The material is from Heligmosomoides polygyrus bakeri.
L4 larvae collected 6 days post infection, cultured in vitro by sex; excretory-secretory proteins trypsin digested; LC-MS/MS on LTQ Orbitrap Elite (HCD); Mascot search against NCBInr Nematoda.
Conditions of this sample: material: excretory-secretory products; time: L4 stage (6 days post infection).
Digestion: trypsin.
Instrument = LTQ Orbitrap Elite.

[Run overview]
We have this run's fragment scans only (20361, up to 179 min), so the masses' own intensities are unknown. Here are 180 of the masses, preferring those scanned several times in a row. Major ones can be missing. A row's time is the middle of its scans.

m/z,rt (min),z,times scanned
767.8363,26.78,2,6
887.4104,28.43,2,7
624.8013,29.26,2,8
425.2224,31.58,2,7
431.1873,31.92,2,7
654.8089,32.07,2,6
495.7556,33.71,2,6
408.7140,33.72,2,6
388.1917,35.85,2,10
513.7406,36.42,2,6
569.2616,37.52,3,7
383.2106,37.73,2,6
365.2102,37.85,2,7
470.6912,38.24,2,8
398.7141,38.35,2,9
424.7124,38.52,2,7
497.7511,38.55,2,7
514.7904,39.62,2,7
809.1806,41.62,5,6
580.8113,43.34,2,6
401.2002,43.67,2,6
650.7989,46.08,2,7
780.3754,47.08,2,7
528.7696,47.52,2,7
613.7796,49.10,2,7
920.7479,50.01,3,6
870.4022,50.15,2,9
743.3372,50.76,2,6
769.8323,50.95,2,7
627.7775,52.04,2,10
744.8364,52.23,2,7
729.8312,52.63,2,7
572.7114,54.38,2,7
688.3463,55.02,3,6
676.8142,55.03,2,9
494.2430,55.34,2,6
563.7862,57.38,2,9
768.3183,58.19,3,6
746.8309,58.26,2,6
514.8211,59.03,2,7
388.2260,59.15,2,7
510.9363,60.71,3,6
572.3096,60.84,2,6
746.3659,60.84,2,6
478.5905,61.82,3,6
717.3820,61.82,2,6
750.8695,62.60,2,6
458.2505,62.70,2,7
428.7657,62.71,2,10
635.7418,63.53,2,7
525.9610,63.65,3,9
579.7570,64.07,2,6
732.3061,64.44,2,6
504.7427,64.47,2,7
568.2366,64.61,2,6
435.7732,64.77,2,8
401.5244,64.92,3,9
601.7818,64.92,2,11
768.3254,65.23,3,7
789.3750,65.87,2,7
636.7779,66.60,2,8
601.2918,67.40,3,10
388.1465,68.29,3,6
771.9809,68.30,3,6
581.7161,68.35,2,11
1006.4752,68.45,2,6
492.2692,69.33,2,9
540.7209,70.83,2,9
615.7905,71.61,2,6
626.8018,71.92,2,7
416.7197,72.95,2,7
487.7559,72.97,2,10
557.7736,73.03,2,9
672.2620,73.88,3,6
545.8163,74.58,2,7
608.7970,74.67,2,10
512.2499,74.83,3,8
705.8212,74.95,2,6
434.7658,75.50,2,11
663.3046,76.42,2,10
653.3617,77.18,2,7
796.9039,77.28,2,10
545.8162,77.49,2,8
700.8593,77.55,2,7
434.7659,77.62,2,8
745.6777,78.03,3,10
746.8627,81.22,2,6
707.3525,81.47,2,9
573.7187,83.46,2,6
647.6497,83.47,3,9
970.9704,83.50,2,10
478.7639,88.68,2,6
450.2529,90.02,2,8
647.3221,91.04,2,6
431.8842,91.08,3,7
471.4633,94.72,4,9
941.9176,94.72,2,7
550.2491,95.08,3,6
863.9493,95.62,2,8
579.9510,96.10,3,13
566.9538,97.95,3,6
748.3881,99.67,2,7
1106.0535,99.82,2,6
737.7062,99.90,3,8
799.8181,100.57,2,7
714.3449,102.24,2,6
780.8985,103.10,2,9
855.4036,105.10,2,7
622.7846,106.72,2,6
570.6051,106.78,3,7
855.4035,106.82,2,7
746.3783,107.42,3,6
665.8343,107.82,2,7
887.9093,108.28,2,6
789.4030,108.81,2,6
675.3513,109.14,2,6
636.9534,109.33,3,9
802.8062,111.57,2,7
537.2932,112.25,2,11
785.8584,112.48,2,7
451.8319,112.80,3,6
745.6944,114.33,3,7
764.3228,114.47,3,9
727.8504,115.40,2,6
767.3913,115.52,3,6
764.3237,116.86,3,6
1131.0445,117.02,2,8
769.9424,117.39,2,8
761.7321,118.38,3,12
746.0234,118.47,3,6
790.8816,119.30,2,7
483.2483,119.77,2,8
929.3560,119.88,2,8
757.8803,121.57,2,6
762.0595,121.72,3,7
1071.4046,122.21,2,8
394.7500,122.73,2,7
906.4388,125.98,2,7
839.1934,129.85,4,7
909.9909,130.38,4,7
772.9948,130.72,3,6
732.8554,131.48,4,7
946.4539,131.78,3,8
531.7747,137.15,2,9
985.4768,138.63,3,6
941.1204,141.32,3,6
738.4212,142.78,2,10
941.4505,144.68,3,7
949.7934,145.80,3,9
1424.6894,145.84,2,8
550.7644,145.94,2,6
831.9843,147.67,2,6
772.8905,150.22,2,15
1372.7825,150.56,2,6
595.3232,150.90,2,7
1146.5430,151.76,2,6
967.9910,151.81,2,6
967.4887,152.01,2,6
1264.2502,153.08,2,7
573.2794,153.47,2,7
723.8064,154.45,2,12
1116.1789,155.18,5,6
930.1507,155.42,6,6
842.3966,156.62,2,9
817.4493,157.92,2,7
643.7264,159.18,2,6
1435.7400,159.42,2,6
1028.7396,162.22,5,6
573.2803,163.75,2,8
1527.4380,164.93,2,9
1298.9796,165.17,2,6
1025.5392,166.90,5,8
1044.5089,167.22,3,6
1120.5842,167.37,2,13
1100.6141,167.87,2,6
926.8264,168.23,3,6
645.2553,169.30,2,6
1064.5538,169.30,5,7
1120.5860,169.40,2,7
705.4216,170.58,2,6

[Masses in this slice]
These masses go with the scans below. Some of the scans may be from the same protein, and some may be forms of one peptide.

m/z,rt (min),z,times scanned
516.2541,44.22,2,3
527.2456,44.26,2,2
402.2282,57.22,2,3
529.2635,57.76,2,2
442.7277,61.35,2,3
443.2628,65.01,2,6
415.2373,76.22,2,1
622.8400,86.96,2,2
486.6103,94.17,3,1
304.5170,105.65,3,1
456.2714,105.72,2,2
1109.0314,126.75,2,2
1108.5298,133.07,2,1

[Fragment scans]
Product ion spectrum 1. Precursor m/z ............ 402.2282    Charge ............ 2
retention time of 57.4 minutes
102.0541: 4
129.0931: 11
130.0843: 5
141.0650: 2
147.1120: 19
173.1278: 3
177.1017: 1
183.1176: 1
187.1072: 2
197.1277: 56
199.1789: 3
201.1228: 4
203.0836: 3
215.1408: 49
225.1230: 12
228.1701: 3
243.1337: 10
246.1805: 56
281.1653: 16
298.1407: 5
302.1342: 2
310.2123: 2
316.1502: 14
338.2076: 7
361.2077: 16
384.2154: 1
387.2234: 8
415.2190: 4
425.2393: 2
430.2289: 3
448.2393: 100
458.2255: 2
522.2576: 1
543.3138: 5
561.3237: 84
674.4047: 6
Marked peaks:
102.05  a(1)
130.08  y(1)-NH3
147.11  y(1)
173.13  internal LS-CO
201.12  internal LS
215.14  a(2)
225.12  b(2)-H2O
228.17  y(2)-H2O
243.13  b(2)
246.18  y(2)
281.17  y(5)++
298.14  internal LSD-H2O
302.13  internal SDV
316.15  internal LSD
338.21  b(3)-H2O
361.21  y(3)
415.22  internal LSDV
425.24  b(4)-H2O
430.23  y(4)-H2O
448.24  y(4)
543.31  y(5)-H2O
561.32  y(5)
674.40  y(6)
First choice: ELLSDVK (99%)
Protein: Saposin B-type domain-containing protein (HPBE_LOCUS24235, A0A183GNG6)

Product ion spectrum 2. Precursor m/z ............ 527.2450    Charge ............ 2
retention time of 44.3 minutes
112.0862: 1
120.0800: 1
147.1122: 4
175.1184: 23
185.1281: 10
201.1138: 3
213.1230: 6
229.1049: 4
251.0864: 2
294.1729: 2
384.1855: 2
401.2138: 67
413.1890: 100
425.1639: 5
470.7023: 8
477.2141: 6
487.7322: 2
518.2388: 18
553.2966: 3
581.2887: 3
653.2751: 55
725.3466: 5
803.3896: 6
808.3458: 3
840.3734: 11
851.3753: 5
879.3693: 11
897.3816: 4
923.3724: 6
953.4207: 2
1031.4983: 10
Marked peaks:
112.09  imm. R-NH3
175.12  y(1)
384.19  y(3)-NH3
401.21  y(3)
425.16  b(4)
470.70  y(8)++
518.24  precursor-H2O++
653.28  b(6)
803.39  y(7)
851.38  a(8)
879.37  b(8)
923.37  y(8)-NH3
First choice: IDSSIDPER with a sodium ion in place of a proton (+21.982 Da) (unlocalised) (90%)
Protein: Saposin B-type domain-containing protein (HPBE_LOCUS24235, A0A183GNG6)

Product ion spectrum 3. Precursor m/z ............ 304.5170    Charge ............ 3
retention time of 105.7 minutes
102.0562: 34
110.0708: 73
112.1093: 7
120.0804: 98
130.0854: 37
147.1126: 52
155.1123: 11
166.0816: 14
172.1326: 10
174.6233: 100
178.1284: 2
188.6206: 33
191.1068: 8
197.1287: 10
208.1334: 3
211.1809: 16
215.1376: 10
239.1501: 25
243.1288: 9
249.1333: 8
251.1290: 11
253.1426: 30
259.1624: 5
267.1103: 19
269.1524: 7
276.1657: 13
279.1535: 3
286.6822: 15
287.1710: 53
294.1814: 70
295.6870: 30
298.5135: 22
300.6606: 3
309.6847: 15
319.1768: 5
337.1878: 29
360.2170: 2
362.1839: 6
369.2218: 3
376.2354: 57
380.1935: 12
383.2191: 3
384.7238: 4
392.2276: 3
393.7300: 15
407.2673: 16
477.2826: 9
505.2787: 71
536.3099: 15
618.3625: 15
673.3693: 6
Marked peaks:
102.06  imm. E
110.07  imm. H
120.08  imm. F
130.09  y(1)-NH3
147.11  y(1)
188.62  b(3)++
211.18  a(2)
253.14  b(4)++
267.11  internal HE
294.18  y(2)
298.51  precursor-H2O+++
309.68  b(5)++
337.19  y(5)++
362.18  internal LHE-H2O
376.24  b(3)
380.19  internal LHE
383.22  b(6)++
384.72  y(6)-H2O++
393.73  y(6)++
407.27  y(3)
477.28  a(4)
505.28  b(4)
536.31  y(4)
618.36  b(5)
673.37  y(5)
First choice: (+26.02)-VLHELFK (90%)
Protein: Saposin B-type domain-containing protein (HPBE_LOCUS24235, A0A183GNG6)

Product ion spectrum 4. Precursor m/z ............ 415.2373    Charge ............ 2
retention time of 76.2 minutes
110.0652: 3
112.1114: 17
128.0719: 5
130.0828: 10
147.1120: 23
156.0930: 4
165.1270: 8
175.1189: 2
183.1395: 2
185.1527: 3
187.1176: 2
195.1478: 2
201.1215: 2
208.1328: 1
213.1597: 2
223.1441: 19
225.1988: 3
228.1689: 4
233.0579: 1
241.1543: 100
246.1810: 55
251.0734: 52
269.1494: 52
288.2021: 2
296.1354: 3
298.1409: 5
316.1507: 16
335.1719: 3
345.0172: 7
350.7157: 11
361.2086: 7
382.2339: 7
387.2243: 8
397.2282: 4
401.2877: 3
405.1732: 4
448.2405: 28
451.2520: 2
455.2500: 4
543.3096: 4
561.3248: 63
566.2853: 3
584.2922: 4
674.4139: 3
Compared with scan 1, this peptide measures about 26.02 Da heavier. The peaks in common include that scan's y(1), y(2), y(3), y(4), y(5) and y(6). Shifted by that mass: scan 1's b(2) to 269.15.
Marked peaks:
128.07  a(1)
147.11  y(1)
201.12  internal LS
228.17  y(2)-H2O
241.15  a(2)
246.18  y(2)
269.15  b(2)
298.14  internal LSD-H2O
316.15  internal LSD
361.21  y(3)
382.23  b(3)
448.24  y(4)
451.25  b(4)-H2O
543.31  y(5)-H2O
561.32  y(5)
566.29  b(5)-H2O
584.29  b(5)
674.41  y(6)
First choice: (+26.02)-ELLSDVK (90%)
Protein: Saposin B-type domain-containing protein (HPBE_LOCUS24235, A0A183GNG6)

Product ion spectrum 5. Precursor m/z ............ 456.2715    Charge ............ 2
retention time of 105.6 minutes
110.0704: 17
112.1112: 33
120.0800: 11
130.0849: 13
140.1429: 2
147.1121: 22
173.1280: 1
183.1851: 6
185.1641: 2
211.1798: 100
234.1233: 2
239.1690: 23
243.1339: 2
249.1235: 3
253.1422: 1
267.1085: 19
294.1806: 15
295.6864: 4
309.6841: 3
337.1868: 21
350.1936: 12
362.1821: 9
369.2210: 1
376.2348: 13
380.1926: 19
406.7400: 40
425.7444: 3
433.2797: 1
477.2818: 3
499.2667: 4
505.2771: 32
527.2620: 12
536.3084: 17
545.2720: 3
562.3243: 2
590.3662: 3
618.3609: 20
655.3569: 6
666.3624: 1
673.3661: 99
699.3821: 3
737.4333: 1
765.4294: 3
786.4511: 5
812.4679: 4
The same neutral mass as scan 3, at another charge and at about the same time. Shared peaks include that scan's b(4)++, b(5), b(5)++, y(1), y(2), y(4), y(5) and y(5)++.
Marked peaks:
110.07  imm. H
120.08  imm. F
130.08  y(1)-NH3
147.11  y(1)
211.18  a(2)
243.13  internal EL
253.14  b(4)++
267.11  internal HE
294.18  y(2)
309.68  b(5)++
337.19  y(5)++
362.18  internal LHE-H2O
376.23  b(3)
380.19  internal LHE
477.28  a(4)
505.28  b(4)
527.26  internal HELF
536.31  y(4)
590.37  a(5)
618.36  b(5)
655.36  y(5)-H2O
673.37  y(5)
737.43  a(6)
765.43  b(6)
786.45  y(6)
First choice: (+26.02)-VLHELFK (70%)
Protein: Saposin B-type domain-containing protein (HPBE_LOCUS24235, A0A183GNG6), if the peptide is right

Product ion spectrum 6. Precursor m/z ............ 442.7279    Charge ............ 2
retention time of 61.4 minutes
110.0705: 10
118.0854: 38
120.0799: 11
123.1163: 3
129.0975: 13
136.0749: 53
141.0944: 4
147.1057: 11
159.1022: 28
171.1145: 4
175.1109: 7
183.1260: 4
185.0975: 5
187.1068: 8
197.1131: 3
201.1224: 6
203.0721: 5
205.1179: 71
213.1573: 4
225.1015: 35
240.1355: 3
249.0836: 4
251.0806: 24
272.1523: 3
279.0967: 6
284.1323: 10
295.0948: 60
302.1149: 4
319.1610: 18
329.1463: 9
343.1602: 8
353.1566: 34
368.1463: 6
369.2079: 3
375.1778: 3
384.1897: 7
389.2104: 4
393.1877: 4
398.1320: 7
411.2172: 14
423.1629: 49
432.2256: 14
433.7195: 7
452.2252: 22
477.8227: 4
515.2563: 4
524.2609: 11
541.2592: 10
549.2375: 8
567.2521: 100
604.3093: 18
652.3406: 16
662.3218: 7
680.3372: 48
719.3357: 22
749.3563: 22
Marked peaks:
110.07  imm. H
118.09  y(1)
187.11  y(2)-H2O
201.12  internal IS
205.12  y(2)
225.10  b(2)
284.13  b(5)++
343.16  internal QVD
353.16  b(3)
375.18  b(7)-H2O++
384.19  b(7)++
433.72  precursor-H2O++
452.23  b(4)
549.24  b(5)-H2O
567.25  b(5)
652.34  a(6)
662.32  b(6)-H2O
680.34  b(6)
749.36  b(7)-H2O
First choice: SHQVDISV (99%)
Protein: Saposin B-type domain-containing protein (HPBE_LOCUS24235, A0A183GNG6)

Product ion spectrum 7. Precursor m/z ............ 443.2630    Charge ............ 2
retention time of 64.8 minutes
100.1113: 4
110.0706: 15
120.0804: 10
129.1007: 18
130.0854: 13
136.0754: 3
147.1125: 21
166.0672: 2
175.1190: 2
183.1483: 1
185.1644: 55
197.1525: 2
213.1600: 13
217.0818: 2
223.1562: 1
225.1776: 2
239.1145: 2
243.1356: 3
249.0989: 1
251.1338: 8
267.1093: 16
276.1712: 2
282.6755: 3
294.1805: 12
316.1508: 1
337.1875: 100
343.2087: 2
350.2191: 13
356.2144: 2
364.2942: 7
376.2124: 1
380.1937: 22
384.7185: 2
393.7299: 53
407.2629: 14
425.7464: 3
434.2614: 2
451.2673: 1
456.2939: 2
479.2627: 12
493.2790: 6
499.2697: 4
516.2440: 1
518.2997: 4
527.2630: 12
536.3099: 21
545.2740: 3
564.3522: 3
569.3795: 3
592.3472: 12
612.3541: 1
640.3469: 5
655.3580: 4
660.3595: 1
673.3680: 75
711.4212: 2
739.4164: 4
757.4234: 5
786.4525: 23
Relative to scan 3, the neutral mass is about 26.02 Da lighter. Shared peaks include scan 3's y(1), y(2), y(3), y(4), y(5), y(5)++ and y(6)++. Moved by the same mass: that scan's b(3) to 350.22, b(4) to 479.26, b(5) to 592.35.
Marked peaks:
110.07  imm. H
120.08  imm. F
129.10  y(1)-H2O
130.09  y(1)-NH3
147.11  y(1)
185.16  a(2)
213.16  b(2)
239.11  internal HE-CO
243.14  internal EL
249.10  internal HE-H2O
267.11  internal HE
276.17  y(2)-H2O
294.18  y(2)
337.19  y(5)++
350.22  b(3)
380.19  internal LHE
393.73  y(6)++
407.26  y(3)
434.26  precursor-H2O++
451.27  a(4)
479.26  b(4)
493.28  internal LHEL
518.30  y(4)-H2O
527.26  internal HELF
536.31  y(4)
564.35  a(5)
592.35  b(5)
655.36  y(5)-H2O
673.37  y(5)
711.42  a(6)
739.42  b(6)
786.45  y(6)
First choice: VLHELFK (99%)
Protein: Saposin B-type domain-containing protein (HPBE_LOCUS24235, A0A183GNG6)

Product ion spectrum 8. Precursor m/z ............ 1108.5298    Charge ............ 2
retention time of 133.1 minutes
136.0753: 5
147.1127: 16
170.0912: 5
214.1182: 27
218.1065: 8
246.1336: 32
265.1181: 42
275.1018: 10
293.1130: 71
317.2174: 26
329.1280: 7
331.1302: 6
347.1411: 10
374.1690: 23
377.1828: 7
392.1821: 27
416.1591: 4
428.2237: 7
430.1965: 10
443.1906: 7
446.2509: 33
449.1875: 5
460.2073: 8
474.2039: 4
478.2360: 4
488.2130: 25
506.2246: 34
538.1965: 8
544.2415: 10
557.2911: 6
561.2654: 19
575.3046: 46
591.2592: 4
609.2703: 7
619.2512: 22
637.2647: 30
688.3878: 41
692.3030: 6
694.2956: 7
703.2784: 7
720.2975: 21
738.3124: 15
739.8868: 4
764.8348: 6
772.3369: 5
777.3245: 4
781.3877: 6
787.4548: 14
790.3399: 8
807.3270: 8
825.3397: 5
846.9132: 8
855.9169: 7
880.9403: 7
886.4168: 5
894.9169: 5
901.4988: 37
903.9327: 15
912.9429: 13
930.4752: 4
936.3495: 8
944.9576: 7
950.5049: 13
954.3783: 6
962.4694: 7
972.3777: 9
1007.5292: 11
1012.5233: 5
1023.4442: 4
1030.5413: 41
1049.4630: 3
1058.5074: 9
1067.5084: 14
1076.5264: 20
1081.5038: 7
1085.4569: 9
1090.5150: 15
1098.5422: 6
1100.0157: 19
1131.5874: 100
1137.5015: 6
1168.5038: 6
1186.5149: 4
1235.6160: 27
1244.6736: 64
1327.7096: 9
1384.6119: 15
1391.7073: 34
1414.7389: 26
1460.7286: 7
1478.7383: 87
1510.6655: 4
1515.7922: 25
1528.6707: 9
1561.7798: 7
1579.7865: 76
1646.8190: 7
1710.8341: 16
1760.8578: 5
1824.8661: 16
Marked peaks:
136.08  imm. Y
147.11  y(1)
214.12  internal VN
265.12  a(2)
275.10  b(2)-H2O
293.11  b(2)
317.22  y(3)
329.13  internal NMT-H2O
347.14  internal NMT
374.17  b(3)-H2O
377.18  internal YVN
392.18  b(3)
488.21  b(4)-H2O
506.22  b(4)
557.29  y(5)-H2O
575.30  y(5)
609.27  a(5)
619.25  b(5)-H2O
637.26  b(5)
688.39  y(6)
720.30  b(6)-H2O
738.31  b(6)
781.39  y(14)-H2O++
787.45  y(7)
807.33  b(7)-H2O
825.34  b(7)
846.91  y(15)-H2O++
855.92  y(15)++
880.94  y(16)-CH4SO++
901.50  y(8)
903.93  y(16)-H2O++
912.94  y(16)++
930.48  y(17)-CH4SO++
962.47  y(17)++
972.38  b(8)
1012.52  y(9)-H2O
1030.54  y(9)
1076.53  precursor-CH4SO++
1085.46  b(9)
1100.02  precursor-NH3++
1131.59  y(10)
1168.50  b(10)-H2O
1186.51  b(10)
1244.67  y(11)
1327.71  y(12)-CH4SO
1391.71  y(12)
1414.74  y(13)-CH4SO
1460.73  y(13)-H2O
1478.74  y(13)
1510.67  b(13)-H2O
1515.79  y(14)-CH4SO
1528.67  b(13)
1561.78  y(14)-H2O
1579.79  y(14)
1646.82  y(15)-CH4SO
1710.83  y(15)
1824.87  y(16)
First choice: EYVNMTSM(+15.99)LTENVIEEAVK (99%)
Protein: Saposin B-type domain-containing protein (HPBE_LOCUS24235, A0A183GNG6)

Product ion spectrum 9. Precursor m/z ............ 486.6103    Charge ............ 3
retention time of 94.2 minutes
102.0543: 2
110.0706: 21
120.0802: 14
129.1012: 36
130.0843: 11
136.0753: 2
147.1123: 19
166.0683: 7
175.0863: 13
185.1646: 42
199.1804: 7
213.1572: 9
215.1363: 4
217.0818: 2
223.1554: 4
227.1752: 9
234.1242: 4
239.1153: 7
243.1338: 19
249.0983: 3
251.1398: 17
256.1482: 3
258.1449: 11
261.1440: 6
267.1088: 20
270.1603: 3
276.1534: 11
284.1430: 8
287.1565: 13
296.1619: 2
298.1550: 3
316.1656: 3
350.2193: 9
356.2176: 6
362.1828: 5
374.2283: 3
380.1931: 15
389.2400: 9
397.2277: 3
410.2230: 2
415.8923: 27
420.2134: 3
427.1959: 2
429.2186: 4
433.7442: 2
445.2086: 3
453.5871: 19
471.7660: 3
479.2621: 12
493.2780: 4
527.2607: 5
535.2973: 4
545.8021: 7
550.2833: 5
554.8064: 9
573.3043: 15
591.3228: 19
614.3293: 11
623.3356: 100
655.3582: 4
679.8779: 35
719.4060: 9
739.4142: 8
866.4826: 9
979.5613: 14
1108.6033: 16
Against scan 7, the neutral mass is about 572.30 Da heavier. The peaks in common include that scan's b(2), b(3), b(4), b(6) and y(1). Moved by the same mass, divided by the ion's charge: that scan's y(2) to 866.48 (y(6) here), y(3) to 979.56 (y(7) here), y(4) to 1108.60 (y(8) here), y(5)++ to 623.34 (y(9)++ here), y(6)++ to 679.88 (y(10)++ here).
Marked peaks:
102.05  imm. E
110.07  imm. H
120.08  imm. F
129.10  y(1)-H2O
130.08  y(1)-NH3
147.11  y(1)
185.16  a(2)
213.16  b(2)
239.12  internal HE-CO
243.13  internal EL
249.10  internal HE-H2O
258.14  y(2)-H2O
267.11  internal HE
276.15  y(2)
287.16  y(4)-H2O++
296.16  y(4)++
316.17  internal W(+15.99)I
350.22  b(3)
362.18  internal LHE-H2O
380.19  internal LHE
389.24  y(3)
415.89  y(9)+++
427.20  internal W(+15.99)IE-H2O
433.74  y(6)++
445.21  internal W(+15.99)IE
453.59  y(10)+++
479.26  b(4)
493.28  internal LHEL
527.26  internal HELF
535.30  b(8)++
545.80  y(8)-H2O++
554.81  y(8)++
573.30  y(4)-H2O
591.32  y(4)
614.33  y(9)-H2O++
623.34  y(9)++
679.88  y(10)++
719.41  y(5)
739.41  b(6)
866.48  y(6)
979.56  y(7)
1108.60  y(8)
First choice: VLHELFKW(+15.99)IEK (90%)
Protein: Saposin B-type domain-containing protein (HPBE_LOCUS24235, A0A183GNG6)

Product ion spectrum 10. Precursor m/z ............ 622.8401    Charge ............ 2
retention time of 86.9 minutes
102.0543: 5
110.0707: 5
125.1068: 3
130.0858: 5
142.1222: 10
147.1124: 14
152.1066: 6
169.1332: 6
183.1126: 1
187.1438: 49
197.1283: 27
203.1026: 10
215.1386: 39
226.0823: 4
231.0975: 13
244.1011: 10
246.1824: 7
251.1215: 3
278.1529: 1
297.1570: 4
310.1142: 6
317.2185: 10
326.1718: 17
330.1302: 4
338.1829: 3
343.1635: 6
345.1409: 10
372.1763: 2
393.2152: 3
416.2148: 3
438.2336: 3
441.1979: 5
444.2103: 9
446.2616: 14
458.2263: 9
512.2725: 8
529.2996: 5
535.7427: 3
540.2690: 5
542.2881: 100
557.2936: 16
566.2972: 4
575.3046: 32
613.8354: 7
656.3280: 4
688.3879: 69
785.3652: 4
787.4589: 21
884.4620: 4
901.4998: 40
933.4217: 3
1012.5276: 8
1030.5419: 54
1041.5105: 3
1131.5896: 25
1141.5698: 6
Compared with scan 8, this peptide measures about 971.38 Da lighter. The peaks in common include that scan's y(1), y(3), y(5), y(6), y(7), y(8), y(9) and y(10). Moved by the same mass: scan 8's b(10) to 215.14 (b(2) here), b(13) to 557.29 (b(5) here).
Marked peaks:
102.05  imm. E
130.09  y(1)-NH3
147.11  y(1)
187.14  a(2)
197.13  b(2)-H2O
203.10  internal TE-CO
215.14  b(2)
231.10  internal TE
246.18  y(2)
317.22  y(3)
326.17  b(3)-H2O
330.13  internal EEA
343.16  internal ENV
345.14  internal TEN
372.18  internal IEE
441.20  b(4)-NH3
444.21  internal TENV
446.26  y(4)
458.23  b(4)
529.30  a(5)
540.27  b(5)-NH3
557.29  b(5)
566.30  y(10)++
575.30  y(5)
613.84  precursor-H2O++
688.39  y(6)
787.46  y(7)
901.50  y(8)
1012.53  y(9)-H2O
1030.54  y(9)
1131.59  y(10)
First choice: LTENVIEEAVK (99%)
Protein: Saposin B-type domain-containing protein (HPBE_LOCUS24235, A0A183GNG6)

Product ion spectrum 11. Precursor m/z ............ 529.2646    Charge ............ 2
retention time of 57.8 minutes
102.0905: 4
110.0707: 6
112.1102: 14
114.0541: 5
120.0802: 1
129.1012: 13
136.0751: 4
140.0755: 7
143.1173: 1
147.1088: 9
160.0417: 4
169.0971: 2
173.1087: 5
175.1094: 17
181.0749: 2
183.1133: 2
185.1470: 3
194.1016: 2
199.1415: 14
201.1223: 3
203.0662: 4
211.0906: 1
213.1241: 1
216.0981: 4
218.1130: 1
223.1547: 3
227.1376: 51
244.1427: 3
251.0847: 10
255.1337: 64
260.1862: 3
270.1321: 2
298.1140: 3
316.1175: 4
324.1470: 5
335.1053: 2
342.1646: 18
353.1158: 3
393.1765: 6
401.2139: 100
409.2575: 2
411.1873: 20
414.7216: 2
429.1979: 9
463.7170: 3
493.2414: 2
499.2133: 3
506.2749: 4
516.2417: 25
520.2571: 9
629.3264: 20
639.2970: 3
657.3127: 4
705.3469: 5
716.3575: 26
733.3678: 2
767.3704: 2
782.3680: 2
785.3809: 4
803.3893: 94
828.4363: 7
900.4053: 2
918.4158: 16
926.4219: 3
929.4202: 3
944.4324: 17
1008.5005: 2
Compared with scan 2, this peptide measures about 4.04 Da heavier. Recurring here: that scan's y(3) and y(7). Shifted by that mass: scan 2's b(4) to 429.20, b(6) to 657.31.
Marked peaks:
112.11  a(1)
183.11  internal SI-H2O
201.12  internal SI
203.07  internal DS
227.14  a(2)
255.13  b(2)
342.16  b(3)
401.21  y(3)
411.19  b(4)-H2O
429.20  b(4)
499.21  y(4)-NH3
516.24  y(4)
520.26  precursor-H2O++
629.33  y(5)
639.30  b(6)-H2O
657.31  b(6)
716.36  y(6)
785.38  y(7)-H2O
803.39  y(7)
900.41  y(8)-H2O
918.42  y(8)
First choice: (+26.02)-IDSSIDPER (75%)
Protein: Saposin B-type domain-containing protein (HPBE_LOCUS24235, A0A183GNG6), if the peptide is right

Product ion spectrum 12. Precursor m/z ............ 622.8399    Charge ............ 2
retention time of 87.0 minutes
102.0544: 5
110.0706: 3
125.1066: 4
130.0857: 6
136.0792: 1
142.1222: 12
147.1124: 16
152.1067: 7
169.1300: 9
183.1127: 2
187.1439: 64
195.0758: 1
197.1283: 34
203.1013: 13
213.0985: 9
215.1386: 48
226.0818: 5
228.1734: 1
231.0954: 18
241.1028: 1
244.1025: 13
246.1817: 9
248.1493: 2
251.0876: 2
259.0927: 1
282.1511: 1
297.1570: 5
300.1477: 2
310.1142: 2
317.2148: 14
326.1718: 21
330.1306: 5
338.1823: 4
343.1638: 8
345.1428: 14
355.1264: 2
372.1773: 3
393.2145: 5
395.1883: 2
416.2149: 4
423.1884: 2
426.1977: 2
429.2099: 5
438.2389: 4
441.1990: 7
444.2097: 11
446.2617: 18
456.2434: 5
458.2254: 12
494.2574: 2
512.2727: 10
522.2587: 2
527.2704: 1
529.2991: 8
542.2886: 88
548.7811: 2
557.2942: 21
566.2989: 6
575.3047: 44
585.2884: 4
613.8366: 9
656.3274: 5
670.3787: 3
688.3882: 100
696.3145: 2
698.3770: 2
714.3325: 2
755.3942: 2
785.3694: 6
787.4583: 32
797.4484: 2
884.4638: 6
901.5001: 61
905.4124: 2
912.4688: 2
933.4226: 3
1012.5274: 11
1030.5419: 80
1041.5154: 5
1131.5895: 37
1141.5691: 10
Same precursor as scan 10 and at about the same time. Shared peaks include that scan's y(4), y(5), y(6), y(7), y(8), y(9), y(10) and y(10)++.
Marked peaks:
102.05  imm. E
130.09  y(1)-NH3
147.11  y(1)
187.14  a(2)
197.13  b(2)-H2O
215.14  b(2)
246.18  y(2)
259.09  internal EE
317.21  y(3)
326.17  b(3)-H2O
330.13  internal EEA
343.16  internal ENV
345.14  internal TEN
372.18  internal IEE
441.20  b(4)-NH3
444.21  internal TENV
446.26  y(4)
456.24  internal ENVI
458.23  b(4)
529.30  a(5)
557.29  b(5)
566.30  y(10)++
575.30  y(5)
613.84  precursor-H2O++
670.38  b(6)
688.39  y(6)
787.46  y(7)
901.50  y(8)
1012.53  y(9)-H2O
1030.54  y(9)
1131.59  y(10)
First choice: LTENVIEEAVK (99%)
Protein: Saposin B-type domain-containing protein (HPBE_LOCUS24235, A0A183GNG6)

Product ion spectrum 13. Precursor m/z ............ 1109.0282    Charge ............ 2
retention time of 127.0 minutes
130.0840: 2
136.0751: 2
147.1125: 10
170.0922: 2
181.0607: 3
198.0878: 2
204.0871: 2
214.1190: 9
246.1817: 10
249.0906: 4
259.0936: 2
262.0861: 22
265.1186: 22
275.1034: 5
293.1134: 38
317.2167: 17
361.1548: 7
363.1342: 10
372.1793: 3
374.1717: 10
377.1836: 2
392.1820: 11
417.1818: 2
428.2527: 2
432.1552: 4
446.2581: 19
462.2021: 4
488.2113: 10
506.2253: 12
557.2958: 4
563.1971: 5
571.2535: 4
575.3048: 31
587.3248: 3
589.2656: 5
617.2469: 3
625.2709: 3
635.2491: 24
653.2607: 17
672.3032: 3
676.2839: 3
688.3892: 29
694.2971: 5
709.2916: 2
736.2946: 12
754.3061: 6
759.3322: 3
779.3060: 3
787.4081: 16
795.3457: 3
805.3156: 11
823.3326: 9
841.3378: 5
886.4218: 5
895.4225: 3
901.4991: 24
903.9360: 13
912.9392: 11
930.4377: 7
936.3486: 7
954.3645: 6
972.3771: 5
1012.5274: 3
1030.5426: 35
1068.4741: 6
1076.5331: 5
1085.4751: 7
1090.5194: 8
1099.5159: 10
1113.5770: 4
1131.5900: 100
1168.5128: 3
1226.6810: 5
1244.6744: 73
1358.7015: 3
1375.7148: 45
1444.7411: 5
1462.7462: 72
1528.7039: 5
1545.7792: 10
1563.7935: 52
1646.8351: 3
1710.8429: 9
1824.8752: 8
Marked peaks:
130.08  y(1)-NH3
136.08  imm. Y
147.11  y(1)
214.12  internal VN
246.18  y(2)
249.09  internal M(+15.99)T
259.09  internal EE
262.09  internal NM(+15.99)
265.12  a(2)
275.10  b(2)-H2O
293.11  b(2)
317.22  y(3)
361.15  internal VNM(+15.99)
363.13  internal NM(+15.99)T
372.18  internal IEE
374.17  b(3)-H2O
377.18  internal YVN
392.18  b(3)
428.25  y(4)-H2O
446.26  y(4)
462.20  internal VNM(+15.99)T
488.21  b(4)-H2O
506.23  b(4)
557.30  y(5)-H2O
575.30  y(5)
589.27  b(5)-CH4SO
635.25  b(5)-H2O
653.26  b(5)
688.39  y(6)
736.29  b(6)-H2O
754.31  b(6)
823.33  b(7)-H2O
841.34  b(7)
901.50  y(8)
903.94  y(16)-H2O++
912.94  y(16)++
954.36  b(8)-H2O
972.38  b(8)
1012.53  y(9)-H2O
1030.54  y(9)
1076.53  precursor-CH4SO++
1085.48  b(9)
1099.52  precursor-H2O++
1113.58  y(10)-H2O
1131.59  y(10)
1168.51  b(10)-H2O
1244.67  y(11)
1375.71  y(12)
1444.74  y(13)-H2O
1462.75  y(13)
1545.78  y(14)-H2O
1563.79  y(14)
1646.84  y(15)-CH4SO
1710.84  y(15)
1824.88  y(16)
First choice: EYVNM(+15.99)TSMLTENVIEEAVK as its M+1 isotope (99%)
Protein: Saposin B-type domain-containing protein (HPBE_LOCUS24235, A0A183GNG6)

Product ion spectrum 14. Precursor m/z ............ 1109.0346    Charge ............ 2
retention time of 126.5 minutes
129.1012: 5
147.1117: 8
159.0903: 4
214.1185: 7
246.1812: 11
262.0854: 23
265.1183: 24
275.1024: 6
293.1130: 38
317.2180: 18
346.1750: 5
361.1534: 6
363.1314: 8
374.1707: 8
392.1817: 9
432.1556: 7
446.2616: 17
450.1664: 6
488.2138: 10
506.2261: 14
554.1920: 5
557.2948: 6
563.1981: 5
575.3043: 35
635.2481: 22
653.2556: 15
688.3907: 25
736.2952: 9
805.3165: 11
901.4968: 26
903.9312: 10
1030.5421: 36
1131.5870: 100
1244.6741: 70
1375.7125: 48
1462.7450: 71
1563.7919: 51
Marked peaks:
129.10  y(1)-H2O
147.11  y(1)
214.12  internal VN
246.18  y(2)
262.09  internal NM(+15.99)
265.12  a(2)
275.10  b(2)-H2O
293.11  b(2)
317.22  y(3)
361.15  internal VNM(+15.99)
363.13  internal NM(+15.99)T
374.17  b(3)-H2O
392.18  b(3)
446.26  y(4)
450.17  internal NM(+15.99)TS
488.21  b(4)-H2O
506.23  b(4)
557.29  y(5)-H2O
575.30  y(5)
635.25  b(5)-H2O
653.26  b(5)
688.39  y(6)
736.30  b(6)-H2O
901.50  y(8)
903.93  y(16)-H2O++
1030.54  y(9)
1131.59  y(10)
1244.67  y(11)
1375.71  y(12)
1462.75  y(13)
1563.79  y(14)
First choice: EYVNM(+15.99)TSMLTENVIEEAVK as its M+1 isotope (90%)
Protein: Saposin B-type domain-containing protein (HPBE_LOCUS24235, A0A183GNG6)

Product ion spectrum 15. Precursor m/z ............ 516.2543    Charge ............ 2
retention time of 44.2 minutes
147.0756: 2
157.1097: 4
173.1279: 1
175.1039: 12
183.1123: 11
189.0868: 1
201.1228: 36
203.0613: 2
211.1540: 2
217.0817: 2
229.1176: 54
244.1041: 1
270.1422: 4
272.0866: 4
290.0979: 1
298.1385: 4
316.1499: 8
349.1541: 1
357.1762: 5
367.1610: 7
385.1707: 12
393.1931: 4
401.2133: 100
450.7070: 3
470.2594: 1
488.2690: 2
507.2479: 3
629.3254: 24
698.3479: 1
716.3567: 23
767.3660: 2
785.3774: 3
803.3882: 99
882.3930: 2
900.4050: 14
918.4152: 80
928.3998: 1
Marked peaks:
157.11  y(1)-H2O
201.12  a(2)
229.12  b(2)
272.09  internal DSS-H2O
290.10  internal DSS
298.14  b(3)-H2O
316.15  b(3)
385.17  b(4)-H2O
393.19  y(7)-H2O++
401.21  y(3)
450.71  y(8)-H2O++
507.25  precursor-H2O++
629.33  y(5)
698.35  y(6)-H2O
716.36  y(6)
785.38  y(7)-H2O
803.39  y(7)
900.41  y(8)-H2O
918.42  y(8)
First choice: IDSSIDPER (99%)
Protein: Saposin B-type domain-containing protein (HPBE_LOCUS24235, A0A183GNG6)

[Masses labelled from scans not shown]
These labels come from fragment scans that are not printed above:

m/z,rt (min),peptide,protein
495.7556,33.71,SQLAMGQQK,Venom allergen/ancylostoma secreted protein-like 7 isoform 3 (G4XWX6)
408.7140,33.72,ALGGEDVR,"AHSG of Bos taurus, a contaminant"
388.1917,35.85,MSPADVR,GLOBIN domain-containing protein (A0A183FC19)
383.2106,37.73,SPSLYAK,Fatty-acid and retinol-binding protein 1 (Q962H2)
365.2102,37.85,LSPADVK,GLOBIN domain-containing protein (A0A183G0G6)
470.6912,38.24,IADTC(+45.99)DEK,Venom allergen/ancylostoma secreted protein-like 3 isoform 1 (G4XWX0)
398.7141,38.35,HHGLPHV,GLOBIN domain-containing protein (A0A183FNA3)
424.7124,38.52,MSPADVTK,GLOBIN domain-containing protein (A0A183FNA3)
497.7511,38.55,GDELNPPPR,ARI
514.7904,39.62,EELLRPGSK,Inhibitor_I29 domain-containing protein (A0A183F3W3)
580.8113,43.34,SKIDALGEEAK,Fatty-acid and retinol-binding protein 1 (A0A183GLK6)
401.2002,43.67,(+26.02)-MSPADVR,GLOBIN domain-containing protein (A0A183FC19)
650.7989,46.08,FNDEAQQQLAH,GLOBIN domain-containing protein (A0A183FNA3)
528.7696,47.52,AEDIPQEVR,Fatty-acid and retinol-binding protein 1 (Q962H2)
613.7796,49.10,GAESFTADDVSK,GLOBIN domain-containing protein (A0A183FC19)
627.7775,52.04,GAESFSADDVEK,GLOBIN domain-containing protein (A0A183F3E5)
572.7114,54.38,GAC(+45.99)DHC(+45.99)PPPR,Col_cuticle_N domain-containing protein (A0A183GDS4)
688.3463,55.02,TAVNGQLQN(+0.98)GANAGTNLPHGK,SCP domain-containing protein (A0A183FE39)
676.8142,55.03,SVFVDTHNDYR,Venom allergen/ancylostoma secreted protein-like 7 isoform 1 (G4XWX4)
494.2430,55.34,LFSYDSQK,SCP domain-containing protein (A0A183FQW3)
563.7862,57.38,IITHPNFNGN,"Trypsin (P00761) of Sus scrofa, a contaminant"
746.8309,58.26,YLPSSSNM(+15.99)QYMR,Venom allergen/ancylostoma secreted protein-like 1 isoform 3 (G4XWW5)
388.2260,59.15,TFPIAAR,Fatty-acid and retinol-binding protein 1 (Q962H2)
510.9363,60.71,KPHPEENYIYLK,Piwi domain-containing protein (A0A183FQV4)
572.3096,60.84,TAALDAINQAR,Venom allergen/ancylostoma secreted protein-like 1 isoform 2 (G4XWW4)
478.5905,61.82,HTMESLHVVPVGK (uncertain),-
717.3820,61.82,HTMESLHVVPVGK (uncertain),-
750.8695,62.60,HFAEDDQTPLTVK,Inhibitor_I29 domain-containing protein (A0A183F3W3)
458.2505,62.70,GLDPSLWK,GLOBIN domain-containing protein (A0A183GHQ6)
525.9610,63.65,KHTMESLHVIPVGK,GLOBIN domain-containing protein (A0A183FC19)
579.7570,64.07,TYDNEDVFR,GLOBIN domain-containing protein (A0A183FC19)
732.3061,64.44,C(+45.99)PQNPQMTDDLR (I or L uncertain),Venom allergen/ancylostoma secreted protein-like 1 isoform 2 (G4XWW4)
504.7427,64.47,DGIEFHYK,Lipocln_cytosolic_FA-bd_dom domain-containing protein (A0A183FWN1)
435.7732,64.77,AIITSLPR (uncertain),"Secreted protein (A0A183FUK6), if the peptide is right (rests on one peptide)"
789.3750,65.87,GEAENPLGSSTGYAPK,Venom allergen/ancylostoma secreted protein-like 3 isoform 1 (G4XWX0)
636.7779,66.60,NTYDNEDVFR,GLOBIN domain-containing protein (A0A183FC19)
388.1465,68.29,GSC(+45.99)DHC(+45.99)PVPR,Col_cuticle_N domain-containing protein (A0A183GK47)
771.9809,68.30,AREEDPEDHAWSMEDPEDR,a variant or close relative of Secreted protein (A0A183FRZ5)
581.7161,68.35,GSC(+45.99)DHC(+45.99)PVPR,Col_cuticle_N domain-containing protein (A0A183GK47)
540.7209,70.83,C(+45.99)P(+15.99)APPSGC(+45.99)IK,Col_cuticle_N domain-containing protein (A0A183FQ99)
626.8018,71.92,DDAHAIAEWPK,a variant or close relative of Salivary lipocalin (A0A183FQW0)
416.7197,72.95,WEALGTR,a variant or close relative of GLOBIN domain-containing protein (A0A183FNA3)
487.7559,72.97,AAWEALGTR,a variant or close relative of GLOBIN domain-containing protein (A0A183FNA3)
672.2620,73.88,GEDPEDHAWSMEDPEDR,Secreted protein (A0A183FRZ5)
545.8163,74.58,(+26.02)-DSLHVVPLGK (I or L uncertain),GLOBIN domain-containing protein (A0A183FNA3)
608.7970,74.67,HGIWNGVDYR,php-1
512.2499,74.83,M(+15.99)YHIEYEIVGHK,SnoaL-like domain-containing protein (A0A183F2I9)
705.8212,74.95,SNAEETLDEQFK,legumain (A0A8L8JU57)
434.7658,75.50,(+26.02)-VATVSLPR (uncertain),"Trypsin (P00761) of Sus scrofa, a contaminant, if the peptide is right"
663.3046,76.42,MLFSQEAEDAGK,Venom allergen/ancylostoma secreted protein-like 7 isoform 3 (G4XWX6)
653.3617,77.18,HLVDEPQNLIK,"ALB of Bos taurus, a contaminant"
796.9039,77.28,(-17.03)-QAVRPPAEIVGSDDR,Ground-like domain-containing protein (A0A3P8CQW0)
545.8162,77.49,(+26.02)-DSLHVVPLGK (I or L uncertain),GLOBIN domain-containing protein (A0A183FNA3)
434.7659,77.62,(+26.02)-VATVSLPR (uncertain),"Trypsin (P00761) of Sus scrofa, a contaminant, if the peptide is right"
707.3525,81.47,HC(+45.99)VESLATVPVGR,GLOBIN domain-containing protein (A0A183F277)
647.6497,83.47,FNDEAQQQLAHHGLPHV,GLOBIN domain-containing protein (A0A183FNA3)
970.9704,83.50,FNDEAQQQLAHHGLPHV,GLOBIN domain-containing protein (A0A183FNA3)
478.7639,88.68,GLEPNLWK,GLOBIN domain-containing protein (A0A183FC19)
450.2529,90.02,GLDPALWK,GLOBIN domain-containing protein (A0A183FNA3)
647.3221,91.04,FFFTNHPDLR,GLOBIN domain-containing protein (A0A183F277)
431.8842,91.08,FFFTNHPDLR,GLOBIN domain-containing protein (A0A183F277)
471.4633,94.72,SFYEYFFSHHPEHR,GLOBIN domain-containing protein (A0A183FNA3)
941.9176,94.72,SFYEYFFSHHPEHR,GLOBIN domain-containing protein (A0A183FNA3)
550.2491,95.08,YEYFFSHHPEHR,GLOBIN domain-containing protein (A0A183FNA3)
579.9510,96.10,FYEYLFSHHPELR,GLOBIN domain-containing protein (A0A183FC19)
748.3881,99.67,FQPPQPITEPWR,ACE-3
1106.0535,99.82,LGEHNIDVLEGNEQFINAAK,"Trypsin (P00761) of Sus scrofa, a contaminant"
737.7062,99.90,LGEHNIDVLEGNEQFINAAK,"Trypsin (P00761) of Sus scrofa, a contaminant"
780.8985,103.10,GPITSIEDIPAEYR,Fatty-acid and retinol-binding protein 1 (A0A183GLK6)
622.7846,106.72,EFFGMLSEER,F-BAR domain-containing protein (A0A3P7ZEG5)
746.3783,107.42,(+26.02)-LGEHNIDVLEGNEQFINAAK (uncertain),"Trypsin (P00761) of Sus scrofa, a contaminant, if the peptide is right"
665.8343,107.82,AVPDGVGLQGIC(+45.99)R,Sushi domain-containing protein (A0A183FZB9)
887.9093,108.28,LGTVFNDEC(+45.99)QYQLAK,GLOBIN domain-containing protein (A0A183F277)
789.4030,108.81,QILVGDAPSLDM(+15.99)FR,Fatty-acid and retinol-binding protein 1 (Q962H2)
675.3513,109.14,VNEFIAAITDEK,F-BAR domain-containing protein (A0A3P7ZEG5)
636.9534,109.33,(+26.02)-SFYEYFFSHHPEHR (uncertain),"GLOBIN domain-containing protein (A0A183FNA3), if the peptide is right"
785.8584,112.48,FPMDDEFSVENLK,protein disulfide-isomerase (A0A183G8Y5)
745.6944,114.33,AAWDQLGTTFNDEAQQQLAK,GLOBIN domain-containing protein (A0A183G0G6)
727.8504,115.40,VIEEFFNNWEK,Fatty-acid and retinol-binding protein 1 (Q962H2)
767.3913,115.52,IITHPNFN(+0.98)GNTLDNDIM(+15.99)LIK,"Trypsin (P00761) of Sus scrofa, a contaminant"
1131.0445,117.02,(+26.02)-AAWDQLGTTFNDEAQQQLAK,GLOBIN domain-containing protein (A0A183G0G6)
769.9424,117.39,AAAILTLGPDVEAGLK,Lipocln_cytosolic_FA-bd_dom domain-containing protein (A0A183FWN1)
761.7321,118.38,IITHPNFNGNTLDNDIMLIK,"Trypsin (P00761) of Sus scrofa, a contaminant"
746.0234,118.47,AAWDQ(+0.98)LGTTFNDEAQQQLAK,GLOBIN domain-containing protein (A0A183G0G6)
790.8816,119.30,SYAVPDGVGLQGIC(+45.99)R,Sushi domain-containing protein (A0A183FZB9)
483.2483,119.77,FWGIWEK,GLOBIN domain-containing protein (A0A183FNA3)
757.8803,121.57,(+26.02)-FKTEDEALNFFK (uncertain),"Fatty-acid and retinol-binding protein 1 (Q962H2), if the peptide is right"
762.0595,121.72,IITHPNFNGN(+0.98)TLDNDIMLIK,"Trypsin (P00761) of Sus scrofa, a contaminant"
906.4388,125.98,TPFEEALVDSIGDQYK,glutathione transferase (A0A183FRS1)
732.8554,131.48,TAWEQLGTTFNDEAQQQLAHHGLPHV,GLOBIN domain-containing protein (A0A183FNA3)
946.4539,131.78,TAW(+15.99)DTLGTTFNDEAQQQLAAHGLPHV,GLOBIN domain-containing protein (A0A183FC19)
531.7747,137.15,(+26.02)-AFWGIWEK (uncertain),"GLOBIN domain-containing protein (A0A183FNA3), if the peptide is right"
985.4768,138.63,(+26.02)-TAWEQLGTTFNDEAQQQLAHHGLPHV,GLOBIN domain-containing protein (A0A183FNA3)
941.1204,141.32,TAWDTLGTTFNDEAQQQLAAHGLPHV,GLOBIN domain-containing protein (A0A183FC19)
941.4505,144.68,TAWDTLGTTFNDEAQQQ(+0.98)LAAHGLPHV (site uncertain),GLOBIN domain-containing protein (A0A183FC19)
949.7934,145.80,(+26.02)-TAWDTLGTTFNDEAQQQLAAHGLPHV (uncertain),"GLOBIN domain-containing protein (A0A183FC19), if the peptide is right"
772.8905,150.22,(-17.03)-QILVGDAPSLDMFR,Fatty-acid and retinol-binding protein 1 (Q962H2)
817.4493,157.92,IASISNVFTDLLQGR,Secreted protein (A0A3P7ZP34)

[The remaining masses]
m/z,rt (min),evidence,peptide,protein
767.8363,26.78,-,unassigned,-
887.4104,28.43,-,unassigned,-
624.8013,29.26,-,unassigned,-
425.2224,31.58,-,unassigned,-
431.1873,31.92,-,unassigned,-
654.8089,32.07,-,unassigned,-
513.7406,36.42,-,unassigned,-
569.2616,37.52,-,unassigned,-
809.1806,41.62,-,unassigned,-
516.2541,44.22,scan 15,IDSSIDPER,Saposin B-type domain-containing protein (A0A183GNG6)
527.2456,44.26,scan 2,IDSSIDPER + a sodium ion in place of a proton (+21.982 Da) (site open),Saposin B-type domain-containing protein (A0A183GNG6)
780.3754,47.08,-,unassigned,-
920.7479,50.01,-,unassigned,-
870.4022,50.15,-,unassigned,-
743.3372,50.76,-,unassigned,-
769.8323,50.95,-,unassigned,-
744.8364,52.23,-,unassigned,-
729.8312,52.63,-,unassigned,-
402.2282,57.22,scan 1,ELLSDVK,Saposin B-type domain-containing protein (A0A183GNG6)
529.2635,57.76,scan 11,(+26.02)-IDSSIDPER (uncertain),"Saposin B-type domain-containing protein (A0A183GNG6), if the peptide is right"
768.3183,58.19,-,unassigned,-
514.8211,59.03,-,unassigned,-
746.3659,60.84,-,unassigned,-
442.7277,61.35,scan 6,SHQVDISV,Saposin B-type domain-containing protein (A0A183GNG6)
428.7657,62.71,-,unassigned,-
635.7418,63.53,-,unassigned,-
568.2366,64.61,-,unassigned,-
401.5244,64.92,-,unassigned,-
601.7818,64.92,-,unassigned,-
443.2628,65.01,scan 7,VLHELFK,Saposin B-type domain-containing protein (A0A183GNG6)
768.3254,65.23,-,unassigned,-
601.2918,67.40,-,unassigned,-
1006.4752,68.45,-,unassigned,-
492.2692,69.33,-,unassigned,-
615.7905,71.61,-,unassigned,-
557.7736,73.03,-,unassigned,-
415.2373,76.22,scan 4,(+26.02)-ELLSDVK,Saposin B-type domain-containing protein (A0A183GNG6)
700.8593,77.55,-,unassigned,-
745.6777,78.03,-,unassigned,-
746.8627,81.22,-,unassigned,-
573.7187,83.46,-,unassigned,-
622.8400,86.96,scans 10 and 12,LTENVIEEAVK,Saposin B-type domain-containing protein (A0A183GNG6)
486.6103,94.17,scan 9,VLHELFKW(+15.99)IEK,Saposin B-type domain-containing protein (A0A183GNG6)
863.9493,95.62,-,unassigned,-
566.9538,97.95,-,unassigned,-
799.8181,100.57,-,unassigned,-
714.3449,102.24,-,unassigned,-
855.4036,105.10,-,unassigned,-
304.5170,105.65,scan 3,(+26.02)-VLHELFK,Saposin B-type domain-containing protein (A0A183GNG6)
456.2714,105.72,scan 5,(+26.02)-VLHELFK (uncertain),"Saposin B-type domain-containing protein (A0A183GNG6), if the peptide is right"
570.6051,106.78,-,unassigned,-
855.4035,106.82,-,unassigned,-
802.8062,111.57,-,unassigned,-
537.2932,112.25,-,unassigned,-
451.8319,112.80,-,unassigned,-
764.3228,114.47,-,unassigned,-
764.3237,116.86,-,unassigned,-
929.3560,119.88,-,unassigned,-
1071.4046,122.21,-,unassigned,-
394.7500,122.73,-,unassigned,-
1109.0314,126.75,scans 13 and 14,EYVNM(+15.99)TSMLTENVIEEAVK as its M+1 isotope,Saposin B-type domain-containing protein (A0A183GNG6)
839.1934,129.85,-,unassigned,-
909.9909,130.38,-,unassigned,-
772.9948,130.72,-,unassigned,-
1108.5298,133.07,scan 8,EYVNMTSM(+15.99)LTENVIEEAVK,Saposin B-type domain-containing protein (A0A183GNG6)
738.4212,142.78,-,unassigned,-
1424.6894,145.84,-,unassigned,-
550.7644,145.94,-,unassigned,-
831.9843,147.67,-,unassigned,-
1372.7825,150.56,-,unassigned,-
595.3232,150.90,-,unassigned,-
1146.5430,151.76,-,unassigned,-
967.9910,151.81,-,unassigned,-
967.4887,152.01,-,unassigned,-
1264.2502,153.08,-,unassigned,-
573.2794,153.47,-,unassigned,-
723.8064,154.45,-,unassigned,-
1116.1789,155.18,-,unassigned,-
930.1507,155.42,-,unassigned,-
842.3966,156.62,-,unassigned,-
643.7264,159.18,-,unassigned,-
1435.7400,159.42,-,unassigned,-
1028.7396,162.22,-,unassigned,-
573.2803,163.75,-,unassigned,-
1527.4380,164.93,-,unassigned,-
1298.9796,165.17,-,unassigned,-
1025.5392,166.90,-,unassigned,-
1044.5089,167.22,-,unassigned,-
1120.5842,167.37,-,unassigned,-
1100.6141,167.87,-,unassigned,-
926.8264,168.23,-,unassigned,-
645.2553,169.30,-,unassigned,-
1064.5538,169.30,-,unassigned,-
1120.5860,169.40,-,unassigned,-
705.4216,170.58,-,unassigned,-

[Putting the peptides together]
- Scans 1, 2, 3, 4, 6, 7, 8, 9, 10, 12, 13, 14 and 15: 7 peptides of Saposin B-type domain-containing protein (HPBE_LOCUS24235, A0A183GNG6). These scans cover residues 33-58, 81-100 and 120-127 of its 127 residues. Scans 5 and 11 may belong here too.